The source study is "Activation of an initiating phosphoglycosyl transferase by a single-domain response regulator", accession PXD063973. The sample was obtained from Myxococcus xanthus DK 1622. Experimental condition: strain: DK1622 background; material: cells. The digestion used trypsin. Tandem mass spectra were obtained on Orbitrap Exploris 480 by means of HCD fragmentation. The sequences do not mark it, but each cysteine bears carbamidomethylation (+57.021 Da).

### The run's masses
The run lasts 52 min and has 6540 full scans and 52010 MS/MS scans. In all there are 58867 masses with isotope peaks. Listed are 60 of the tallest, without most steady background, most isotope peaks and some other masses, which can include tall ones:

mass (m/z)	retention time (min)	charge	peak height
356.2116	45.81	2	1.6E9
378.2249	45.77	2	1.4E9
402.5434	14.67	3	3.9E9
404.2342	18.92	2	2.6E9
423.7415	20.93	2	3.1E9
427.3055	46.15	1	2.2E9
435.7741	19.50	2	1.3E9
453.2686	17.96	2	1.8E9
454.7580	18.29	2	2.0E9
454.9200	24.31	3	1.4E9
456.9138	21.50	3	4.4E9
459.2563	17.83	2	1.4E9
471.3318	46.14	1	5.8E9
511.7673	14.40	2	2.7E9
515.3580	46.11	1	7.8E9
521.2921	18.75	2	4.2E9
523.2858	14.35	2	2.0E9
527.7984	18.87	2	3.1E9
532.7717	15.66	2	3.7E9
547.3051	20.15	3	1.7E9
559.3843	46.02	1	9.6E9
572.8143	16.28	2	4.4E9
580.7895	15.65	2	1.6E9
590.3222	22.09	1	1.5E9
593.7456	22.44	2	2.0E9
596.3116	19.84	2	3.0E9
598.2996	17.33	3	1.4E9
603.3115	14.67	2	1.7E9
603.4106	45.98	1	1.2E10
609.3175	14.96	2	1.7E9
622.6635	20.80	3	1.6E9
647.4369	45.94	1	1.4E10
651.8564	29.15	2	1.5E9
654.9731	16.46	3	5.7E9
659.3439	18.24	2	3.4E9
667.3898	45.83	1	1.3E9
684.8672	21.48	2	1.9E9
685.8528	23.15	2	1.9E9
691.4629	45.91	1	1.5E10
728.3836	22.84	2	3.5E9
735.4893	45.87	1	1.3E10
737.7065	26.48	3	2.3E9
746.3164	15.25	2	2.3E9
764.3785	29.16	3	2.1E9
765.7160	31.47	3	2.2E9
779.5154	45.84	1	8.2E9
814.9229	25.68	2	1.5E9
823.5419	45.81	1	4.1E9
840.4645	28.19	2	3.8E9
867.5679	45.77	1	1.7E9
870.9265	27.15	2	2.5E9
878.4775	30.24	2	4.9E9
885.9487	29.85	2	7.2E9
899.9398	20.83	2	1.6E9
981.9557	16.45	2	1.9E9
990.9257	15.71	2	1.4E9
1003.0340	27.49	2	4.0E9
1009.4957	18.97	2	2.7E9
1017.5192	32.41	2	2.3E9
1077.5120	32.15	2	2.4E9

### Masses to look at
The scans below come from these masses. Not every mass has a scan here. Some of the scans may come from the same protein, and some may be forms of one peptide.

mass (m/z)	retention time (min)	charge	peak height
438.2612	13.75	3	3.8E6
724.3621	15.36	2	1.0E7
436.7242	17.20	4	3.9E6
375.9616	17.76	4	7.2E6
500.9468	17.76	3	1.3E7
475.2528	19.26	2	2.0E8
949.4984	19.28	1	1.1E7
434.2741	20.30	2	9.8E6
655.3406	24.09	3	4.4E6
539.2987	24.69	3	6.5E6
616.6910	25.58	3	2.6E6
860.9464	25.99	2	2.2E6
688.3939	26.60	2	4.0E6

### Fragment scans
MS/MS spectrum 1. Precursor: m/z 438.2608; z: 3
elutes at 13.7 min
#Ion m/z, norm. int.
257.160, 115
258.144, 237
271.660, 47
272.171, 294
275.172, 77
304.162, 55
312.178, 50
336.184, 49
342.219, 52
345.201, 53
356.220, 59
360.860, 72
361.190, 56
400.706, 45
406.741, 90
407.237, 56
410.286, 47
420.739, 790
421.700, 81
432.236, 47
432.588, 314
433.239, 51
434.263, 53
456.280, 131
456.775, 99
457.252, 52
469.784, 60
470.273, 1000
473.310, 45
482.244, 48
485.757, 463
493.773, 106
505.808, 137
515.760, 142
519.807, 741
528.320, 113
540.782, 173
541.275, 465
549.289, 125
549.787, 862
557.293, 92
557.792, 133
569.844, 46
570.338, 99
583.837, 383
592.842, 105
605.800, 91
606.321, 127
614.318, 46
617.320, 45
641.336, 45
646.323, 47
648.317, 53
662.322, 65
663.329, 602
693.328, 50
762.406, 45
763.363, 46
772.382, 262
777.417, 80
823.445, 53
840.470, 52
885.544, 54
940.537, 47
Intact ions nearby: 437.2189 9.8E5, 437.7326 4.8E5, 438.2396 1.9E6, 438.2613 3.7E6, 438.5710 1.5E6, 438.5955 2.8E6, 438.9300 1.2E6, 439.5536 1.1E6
Assignment: RRDAIVEVVQK
Certainty: firm, 99%
Close rivals: -
Assigned peaks:
ion	m/z
y2-H2O	257.16
y2-NH3	258.14
y2	275.17
b6 2+	356.22
b7 2+	420.74
parent-NH3 3+	432.59
y4-NH3	456.28
b8 2+	470.27
y4	473.31
b4-NH3	482.24
b9 2+	519.81
b10 2+	583.84
b7-NH3	823.45
b7	840.47
y8	885.54

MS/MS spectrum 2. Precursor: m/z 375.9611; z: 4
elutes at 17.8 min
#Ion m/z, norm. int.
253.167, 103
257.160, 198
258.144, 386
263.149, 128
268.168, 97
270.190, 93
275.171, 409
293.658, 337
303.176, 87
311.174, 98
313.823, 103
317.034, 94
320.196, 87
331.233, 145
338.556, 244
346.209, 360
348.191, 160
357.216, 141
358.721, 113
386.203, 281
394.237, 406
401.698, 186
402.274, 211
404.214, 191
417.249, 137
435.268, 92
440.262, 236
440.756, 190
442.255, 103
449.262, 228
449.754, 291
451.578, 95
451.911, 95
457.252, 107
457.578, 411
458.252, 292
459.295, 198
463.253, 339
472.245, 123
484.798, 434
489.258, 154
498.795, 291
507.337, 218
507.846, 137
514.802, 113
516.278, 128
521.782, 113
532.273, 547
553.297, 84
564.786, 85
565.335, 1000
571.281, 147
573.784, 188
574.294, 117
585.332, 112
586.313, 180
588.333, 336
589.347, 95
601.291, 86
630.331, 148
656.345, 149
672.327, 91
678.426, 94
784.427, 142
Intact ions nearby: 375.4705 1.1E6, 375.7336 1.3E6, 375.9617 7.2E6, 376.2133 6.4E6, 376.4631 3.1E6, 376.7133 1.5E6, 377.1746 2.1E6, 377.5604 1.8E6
Assignment: LKLDDEAKELAQK
Certainty: firm, 99%
Close rivals: -
Assigned peaks:
ion	m/z
y2-H2O	257.16
y2-NH3	258.14
y2	275.17
y3	346.21
b9 3+	348.19
internal KLD	357.22
y6 2+	358.72
y7 2+	394.24
y8-H2O 2+	449.75
b8 2+	457.25
y4	459.30
y12 3+	463.25
internal KLDD	472.25
y9 2+	516.28
b9 2+	521.78
y10-H2O 2+	564.79
y10 2+	573.78
b5	585.33
y5	588.33
y11 2+	630.33

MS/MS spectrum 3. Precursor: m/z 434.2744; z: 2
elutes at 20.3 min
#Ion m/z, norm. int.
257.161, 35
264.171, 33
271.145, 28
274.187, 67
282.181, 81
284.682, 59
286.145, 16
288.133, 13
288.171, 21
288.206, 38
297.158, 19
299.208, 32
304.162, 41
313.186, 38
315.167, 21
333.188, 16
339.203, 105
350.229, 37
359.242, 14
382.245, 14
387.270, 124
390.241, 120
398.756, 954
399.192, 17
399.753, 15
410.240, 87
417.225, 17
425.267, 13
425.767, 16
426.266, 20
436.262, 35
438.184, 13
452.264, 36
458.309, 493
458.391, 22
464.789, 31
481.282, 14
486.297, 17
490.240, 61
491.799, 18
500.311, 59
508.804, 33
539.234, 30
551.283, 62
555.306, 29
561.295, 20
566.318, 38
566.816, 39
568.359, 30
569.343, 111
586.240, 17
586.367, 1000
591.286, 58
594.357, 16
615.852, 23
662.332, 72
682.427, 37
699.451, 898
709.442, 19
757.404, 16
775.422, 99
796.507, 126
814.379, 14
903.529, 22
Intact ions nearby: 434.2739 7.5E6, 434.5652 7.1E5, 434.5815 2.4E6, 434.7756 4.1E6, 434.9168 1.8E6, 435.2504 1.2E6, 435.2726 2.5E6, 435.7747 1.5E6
Assignment: APLQAIVR
Certainty: firm, 99%
Close rivals: -
Assigned peaks:
ion	m/z
y2-NH3	257.16
b3-H2O	264.17
y2	274.19
b3	282.18
internal LQA	313.19
internal PLQ	339.20
y6 2+	350.23
a4	382.25
y3	387.27
y7-NH3 2+	390.24
y7 2+	398.76
b4	410.24
parent-H2O 2+	425.27
y4	458.31
b5	481.28
y5-NH3	569.34
y5	586.37
b6	594.36
y6-NH3	682.43
y6	699.45
y7	796.51

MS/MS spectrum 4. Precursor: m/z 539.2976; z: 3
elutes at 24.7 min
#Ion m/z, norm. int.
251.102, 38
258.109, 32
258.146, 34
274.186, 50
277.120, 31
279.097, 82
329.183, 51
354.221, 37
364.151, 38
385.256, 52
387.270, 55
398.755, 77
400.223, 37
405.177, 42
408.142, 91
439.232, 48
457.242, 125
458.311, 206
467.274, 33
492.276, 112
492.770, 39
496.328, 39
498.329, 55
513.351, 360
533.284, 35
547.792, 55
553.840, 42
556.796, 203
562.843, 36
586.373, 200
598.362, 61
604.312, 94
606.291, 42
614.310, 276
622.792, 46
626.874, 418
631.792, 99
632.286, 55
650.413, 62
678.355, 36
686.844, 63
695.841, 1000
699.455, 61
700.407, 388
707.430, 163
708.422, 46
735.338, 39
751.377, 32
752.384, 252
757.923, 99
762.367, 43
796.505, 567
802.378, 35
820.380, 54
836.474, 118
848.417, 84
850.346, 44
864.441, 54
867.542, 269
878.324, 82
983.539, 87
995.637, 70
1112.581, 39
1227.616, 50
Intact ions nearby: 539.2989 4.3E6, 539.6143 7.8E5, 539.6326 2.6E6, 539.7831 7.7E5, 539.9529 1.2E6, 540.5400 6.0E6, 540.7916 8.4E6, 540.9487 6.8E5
Relative to scan 3, the neutral mass is about 748.34 Da heavier. Recurring here: that scan's y2, y3, y4, y5, y6, y7 and y7 2+.
Assignment: TDFGAEKAPLQAIVR
Certainty: firm, 99%
Close rivals: -
Assigned peaks:
ion	m/z
internal GAE	258.11
y2	274.19
internal AEK	329.18
b3	364.15
y3	387.27
y7 2+	398.76
internal FGAE	405.18
y4	458.31
y13 3+	467.27
y9 2+	498.33
y10-H2O 2+	553.84
y10 2+	562.84
y5	586.37
y11 2+	598.36
y12 2+	626.87
y6	699.46
y13 2+	700.41
y14 2+	757.92
y7	796.51
b8-H2O	802.38
b8	820.38
y8	867.54
y9	995.64

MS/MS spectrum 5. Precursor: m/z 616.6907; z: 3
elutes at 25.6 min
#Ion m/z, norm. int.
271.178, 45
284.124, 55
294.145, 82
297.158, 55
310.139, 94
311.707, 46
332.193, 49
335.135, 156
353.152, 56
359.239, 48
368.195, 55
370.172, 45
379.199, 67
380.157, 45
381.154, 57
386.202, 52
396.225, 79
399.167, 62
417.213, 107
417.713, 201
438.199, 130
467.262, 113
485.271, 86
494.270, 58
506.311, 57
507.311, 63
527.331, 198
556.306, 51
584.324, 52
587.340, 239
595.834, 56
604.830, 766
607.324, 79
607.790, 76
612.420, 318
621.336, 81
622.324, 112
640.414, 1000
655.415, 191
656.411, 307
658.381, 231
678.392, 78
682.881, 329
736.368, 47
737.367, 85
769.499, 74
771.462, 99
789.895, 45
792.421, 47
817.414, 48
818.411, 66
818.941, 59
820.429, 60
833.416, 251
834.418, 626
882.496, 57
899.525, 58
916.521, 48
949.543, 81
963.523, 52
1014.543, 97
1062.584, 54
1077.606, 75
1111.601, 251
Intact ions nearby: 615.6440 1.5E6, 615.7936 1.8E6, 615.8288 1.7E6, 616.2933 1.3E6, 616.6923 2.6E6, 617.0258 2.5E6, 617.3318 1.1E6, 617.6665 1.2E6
Assignment: RLVGTLPPDQLAPTLEK
Certainty: firm, 99%
Close rivals: -
Assigned peaks:
ion	m/z
internal PPD	310.14
b6-H2O 2+	311.71
internal PPDQ	438.20
b5	527.33
y10 2+	556.31
y5	587.34
y11 2+	604.83
a6	612.42
internal PPDQLA	622.32
b6	640.41
y6	658.38
y7	771.46
y8-NH3	882.50
y8	899.53
b9	949.54
y9	1014.54
b10	1077.61
y10	1111.60

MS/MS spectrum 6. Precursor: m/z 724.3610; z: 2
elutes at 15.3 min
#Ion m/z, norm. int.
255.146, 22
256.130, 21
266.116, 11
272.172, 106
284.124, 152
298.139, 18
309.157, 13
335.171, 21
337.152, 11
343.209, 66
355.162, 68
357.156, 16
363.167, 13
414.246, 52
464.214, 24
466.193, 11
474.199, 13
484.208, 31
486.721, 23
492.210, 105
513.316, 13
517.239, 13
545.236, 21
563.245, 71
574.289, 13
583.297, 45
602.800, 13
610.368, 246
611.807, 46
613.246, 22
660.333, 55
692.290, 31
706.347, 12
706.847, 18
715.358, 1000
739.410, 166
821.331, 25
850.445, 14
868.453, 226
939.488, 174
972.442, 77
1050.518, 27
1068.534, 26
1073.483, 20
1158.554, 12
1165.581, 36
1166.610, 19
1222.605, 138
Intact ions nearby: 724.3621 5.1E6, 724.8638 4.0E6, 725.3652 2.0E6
Assignment: QPGPEAEEPVAAPR
Certainty: firm, 99%
Close rivals: -
Assigned peaks:
ion	m/z
a3	255.15
b3-NH3	266.12
y2	272.17
internal GPE	284.12
internal PEA	298.14
y3	343.21
internal GPEA	355.16
b4-NH3	363.17
y4	414.25
b5-NH3	492.21
y5	513.32
b6-NH3	563.25
y11-H2O 2+	574.29
y11 2+	583.30
y12-H2O 2+	602.80
y6	610.37
y12 2+	611.81
y13 2+	660.33
b7-NH3	692.29
parent-H2O 2+	715.36
y7	739.41
b8-NH3	821.33
y8-H2O	850.45
y8	868.45
y9	939.49
y10-H2O	1050.52
y10	1068.53
y11	1165.58
y12	1222.61

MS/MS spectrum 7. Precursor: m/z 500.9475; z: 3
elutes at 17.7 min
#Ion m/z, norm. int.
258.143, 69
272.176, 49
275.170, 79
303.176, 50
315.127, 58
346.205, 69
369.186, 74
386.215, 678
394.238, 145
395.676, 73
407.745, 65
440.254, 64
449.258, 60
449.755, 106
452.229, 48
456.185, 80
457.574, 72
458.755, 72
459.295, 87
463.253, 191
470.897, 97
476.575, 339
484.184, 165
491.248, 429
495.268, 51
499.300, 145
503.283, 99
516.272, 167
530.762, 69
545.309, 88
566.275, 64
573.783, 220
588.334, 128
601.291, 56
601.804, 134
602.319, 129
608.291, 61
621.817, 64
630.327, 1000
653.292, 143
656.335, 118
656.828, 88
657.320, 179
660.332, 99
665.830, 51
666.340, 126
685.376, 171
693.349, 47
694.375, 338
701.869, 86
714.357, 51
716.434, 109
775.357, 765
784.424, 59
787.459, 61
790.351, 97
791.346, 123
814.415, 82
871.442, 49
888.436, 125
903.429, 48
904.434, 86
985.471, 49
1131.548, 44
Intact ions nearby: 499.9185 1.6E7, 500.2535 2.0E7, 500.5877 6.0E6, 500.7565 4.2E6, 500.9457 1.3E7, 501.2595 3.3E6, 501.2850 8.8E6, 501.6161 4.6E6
The same neutral mass as scan 2, in a different charge state and at about the same time. The peaks in common include that scan's y3, y4, y5, y7 2+, y9 2+, y10 2+, y11 2+ and y12 3+.
Assignment: LKLDDEAKELAQK
Certainty: firm, 99%
Close rivals: -
Assigned peaks:
ion	m/z
y2-NH3	258.14
y2	275.17
y3	346.21
y7 2+	394.24
y8-H2O 2+	449.76
y8 2+	458.76
y4	459.30
y12 3+	463.25
parent-NH3 3+	495.27
y9 2+	516.27
y10 2+	573.78
y5	588.33
y11-NH3 2+	621.82
y11 2+	630.33
y12-H2O 2+	685.38
y12 2+	694.38
b6	714.36
y6	716.43
y7	787.46

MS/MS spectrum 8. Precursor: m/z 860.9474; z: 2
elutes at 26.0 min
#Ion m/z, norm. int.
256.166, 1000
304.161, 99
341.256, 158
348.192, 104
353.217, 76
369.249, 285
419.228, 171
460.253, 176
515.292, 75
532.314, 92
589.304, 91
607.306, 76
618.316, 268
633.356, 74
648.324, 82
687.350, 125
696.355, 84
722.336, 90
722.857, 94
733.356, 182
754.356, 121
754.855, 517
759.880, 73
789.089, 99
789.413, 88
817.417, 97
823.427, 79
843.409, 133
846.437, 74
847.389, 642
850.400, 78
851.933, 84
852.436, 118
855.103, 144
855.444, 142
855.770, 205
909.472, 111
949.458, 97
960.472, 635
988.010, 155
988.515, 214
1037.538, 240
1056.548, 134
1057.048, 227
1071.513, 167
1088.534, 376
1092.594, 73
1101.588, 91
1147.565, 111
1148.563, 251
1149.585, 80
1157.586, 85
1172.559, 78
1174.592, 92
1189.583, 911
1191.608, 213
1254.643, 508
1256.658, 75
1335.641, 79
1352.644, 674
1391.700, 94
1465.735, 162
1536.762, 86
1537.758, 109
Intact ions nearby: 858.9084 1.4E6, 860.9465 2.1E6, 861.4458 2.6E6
Assignment: AIALYTQLNDSAGVER
Certainty: firm, 99%
Close rivals: -
Assigned peaks:
ion	m/z
b3	256.17
y2	304.16
a4	341.26
internal ALY	348.19
b4	369.25
y4	460.25
b5	532.31
y6	618.32
b6	633.36
y7	733.36
y14-H2O 2+	759.88
y8	847.39
parent-H2O 2+	851.93
parent-NH3 2+	852.44
y9	960.47
y10-NH3	1071.51
y10	1088.53
y11-NH3	1172.56
y11	1189.58
y12	1352.64
y13	1465.74
y14	1536.76
y14 isotope	1537.76
Probably mixed in: DTYKVDQVIQHPTFGTGYVSAVR, 3+, precursor 861.10. Ions: b5 607.31, b6 722.34, b7 850.40, b8 949.46, y10 1056.55, y12 1254.64, y13 1391.70

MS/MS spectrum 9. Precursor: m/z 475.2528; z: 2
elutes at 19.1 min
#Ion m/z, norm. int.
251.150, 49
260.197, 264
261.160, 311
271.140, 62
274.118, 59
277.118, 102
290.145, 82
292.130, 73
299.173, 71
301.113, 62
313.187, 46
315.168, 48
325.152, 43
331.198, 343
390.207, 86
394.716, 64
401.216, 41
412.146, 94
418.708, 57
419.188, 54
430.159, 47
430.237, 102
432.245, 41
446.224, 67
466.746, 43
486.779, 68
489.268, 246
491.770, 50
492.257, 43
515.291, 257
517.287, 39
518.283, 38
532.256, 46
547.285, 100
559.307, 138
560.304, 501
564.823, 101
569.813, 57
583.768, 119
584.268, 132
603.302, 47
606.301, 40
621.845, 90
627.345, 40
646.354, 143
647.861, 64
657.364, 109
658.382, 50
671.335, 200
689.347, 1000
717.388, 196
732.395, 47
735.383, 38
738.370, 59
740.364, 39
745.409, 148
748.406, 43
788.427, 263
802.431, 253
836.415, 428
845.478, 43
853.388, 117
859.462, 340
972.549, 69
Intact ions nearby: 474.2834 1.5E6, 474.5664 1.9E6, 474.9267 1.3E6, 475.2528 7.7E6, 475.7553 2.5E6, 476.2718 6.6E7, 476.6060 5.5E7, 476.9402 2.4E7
Assignment: LFEAGGDLK
Certainty: firm, 99%
Close rivals: -
Assigned peaks:
ion	m/z
y2	260.20
b2	261.16
internal AGGD	301.11
y8 2+	418.71
y4	432.25
y5	489.27
y6	560.30
y7-H2O	671.34
y7	689.35
y8	836.42
Probably mixed in: FGSVLDPSK, 2+, precursor 475.25. Ions: b3 292.13, y3 331.20, y4 446.22, y5 559.31, y6 658.38, y7 745.41, y8 802.43

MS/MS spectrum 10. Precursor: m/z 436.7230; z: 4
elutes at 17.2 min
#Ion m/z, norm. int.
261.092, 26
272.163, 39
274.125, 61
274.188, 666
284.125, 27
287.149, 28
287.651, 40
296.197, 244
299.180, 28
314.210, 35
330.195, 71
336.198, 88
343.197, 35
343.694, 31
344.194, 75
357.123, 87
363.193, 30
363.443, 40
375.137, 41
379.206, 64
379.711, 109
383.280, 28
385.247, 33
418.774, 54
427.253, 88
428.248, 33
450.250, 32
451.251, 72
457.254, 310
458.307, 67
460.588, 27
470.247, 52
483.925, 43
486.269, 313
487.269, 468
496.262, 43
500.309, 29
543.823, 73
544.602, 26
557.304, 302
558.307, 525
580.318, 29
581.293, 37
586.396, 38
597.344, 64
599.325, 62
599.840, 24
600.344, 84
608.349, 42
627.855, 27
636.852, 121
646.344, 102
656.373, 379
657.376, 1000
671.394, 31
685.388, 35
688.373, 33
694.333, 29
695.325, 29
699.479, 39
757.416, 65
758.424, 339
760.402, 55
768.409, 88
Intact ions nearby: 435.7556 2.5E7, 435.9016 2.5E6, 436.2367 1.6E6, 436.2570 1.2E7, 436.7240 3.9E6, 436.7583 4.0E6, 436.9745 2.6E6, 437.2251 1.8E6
Assignment: EMNPGESYHIKPLTK
Certainty: good, 90%
Close rivals: -
Assigned peaks:
ion	m/z
b2	261.09
y12 4+	343.20
b3-H2O	357.12
b3	375.14
y7 2+	418.77
y12 3+	457.25
y4	458.31
y8 2+	500.31
y9 2+	543.82
y5	586.40
y10-NH3 2+	599.84
y10 2+	608.35
y11-H2O 2+	627.86
y11 2+	636.85
y12 2+	685.39
y6	699.48
Probably mixed in: LTVAPDVR, 2+, precursor 435.76. Ions: y2 274.19, b3 314.21, b4 385.25, y4 486.27, y5 557.30, y6 656.37

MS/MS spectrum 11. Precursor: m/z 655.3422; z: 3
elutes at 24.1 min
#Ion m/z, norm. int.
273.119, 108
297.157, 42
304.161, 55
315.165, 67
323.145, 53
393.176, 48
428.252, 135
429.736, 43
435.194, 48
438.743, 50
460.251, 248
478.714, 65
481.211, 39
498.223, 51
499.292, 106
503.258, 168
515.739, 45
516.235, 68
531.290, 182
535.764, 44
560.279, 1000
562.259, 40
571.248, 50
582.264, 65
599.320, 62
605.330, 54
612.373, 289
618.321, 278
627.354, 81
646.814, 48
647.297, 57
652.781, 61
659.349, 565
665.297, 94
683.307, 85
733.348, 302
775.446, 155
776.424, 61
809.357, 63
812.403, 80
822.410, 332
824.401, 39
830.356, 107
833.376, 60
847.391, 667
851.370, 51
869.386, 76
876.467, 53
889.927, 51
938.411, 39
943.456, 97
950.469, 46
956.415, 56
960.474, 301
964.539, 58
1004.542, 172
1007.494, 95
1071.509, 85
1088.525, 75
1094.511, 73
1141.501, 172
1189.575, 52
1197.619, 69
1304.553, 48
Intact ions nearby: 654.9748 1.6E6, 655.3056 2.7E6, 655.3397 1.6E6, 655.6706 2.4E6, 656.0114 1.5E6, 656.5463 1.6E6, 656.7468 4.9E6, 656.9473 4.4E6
Relative to scan 8, the neutral mass is about 243.12 Da heavier. Shared peaks include that scan's y2, y4, y6, y7, y8, y9, y10 and y11. Moved by the same mass: scan 8's b3 to 499.29 (b5 here), b4 to 612.37 (b6 here), b5 to 775.45 (b7 here), b6 to 876.47 (b8 here).
Assignment: DKAIALYTQLNDSAGVER
Certainty: firm, 99%
Close rivals: -
Assigned peaks:
ion	m/z
b3-H2O	297.16
y2	304.16
b3	315.17
internal YTQ	393.18
b4	428.25
b8-H2O 2+	429.74
b8 2+	438.74
y4	460.25
b5	499.29
y5	531.29
y10-H2O 2+	535.76
b6	612.37
y6	618.32
y7	733.35
b7	775.45
b16-NH3 2+	822.41
y8-NH3	830.36
y8	847.39
b8	876.47
y9-NH3	943.46
y9	960.47
b9	1004.54
y10-NH3	1071.51
y10	1088.53
y11	1189.58
Probably mixed in: NAHSATTWSGQYVGGAEAR, 3+, precursor 654.97. Ions: b3 323.15, y5 503.26, y6 560.28, b6 582.26, y7 659.35, b7 683.31, b8 869.39, y9 950.47, y10 1007.49, b11 1141.50

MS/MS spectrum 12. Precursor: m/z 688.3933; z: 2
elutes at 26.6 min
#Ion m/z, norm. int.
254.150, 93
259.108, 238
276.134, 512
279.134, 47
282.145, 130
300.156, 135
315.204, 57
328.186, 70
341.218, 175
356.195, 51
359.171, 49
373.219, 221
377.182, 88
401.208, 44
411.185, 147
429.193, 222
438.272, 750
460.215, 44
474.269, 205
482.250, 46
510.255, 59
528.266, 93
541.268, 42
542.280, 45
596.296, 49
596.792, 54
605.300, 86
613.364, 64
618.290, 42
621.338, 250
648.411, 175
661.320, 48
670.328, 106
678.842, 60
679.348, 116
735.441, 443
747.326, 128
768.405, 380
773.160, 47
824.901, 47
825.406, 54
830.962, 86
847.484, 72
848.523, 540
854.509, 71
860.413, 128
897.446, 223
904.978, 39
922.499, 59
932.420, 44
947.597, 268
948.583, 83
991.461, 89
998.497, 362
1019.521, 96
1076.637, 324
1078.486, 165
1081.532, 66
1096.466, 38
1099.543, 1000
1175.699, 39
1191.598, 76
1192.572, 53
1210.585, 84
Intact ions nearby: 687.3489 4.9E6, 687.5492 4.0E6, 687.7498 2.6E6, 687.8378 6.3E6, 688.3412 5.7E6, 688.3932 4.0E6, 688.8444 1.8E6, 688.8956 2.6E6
Assignment: EAVEVLSPLPPPK
Certainty: firm, 99%
Close rivals: -
Assigned peaks:
ion	m/z
b3-H2O	282.15
b3	300.16
internal VEV	328.19
y3	341.22
b4-H2O	411.19
b4	429.19
y4	438.27
b5-H2O	510.26
b5	528.27
y6	648.41
y7	735.44
y8	848.52
y9	947.60
y10	1076.64
y11	1175.70
Probably mixed in: IALSMIEDAEQR, 2+, precursor 688.34. Ions: y5 618.29, y6 747.33, y7 860.41, y9 1078.49

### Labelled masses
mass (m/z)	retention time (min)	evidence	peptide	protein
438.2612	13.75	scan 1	RRDAIVEVVQK	Peptidase, S1C (Protease Do) subfamily (Q1D419)
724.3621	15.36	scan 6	QPGPEAEEPVAAPR	DEAD/DEAH box helicase (Q1D2V0)
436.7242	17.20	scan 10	EMNPGESYHIKPLTK	Cupin domain protein (Q1D6M6)
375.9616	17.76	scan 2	LKLDDEAKELAQK	DEAD/DEAH box helicase (Q1D2V0)
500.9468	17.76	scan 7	LKLDDEAKELAQK	DEAD/DEAH box helicase (Q1D2V0)
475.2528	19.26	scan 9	LFEAGGDLK	DEAD/DEAH box helicase (Q1D2V0)
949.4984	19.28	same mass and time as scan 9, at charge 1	LFEAGGDLK	DEAD/DEAH box helicase (Q1D2V0)
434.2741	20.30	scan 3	APLQAIVR	DEAD/DEAH box helicase (Q1D2V0)
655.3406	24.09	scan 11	DKAIALYTQLNDSAGVER	DEAD/DEAH box helicase (Q1D2V0)
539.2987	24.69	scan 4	TDFGAEKAPLQAIVR	DEAD/DEAH box helicase (Q1D2V0)
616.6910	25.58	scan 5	RLVGTLPPDQLAPTLEK	DEAD/DEAH box helicase (Q1D2V0)
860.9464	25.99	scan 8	AIALYTQLNDSAGVER	DEAD/DEAH box helicase (Q1D2V0)
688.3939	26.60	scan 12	EAVEVLSPLPPPK	DEAD/DEAH box helicase (Q1D2V0)

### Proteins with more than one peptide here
- Scans 2, 3, 4, 5, 6, 7, 8, 9, 11 and 12: 9 peptides of DEAD/DEAH box helicase (MXAN_4864, Q1D2V0). These scans cover residues 83-97, 231-244, 343-351, 368-384, 475-487, 495-507 and 571-588 of its 626 residues.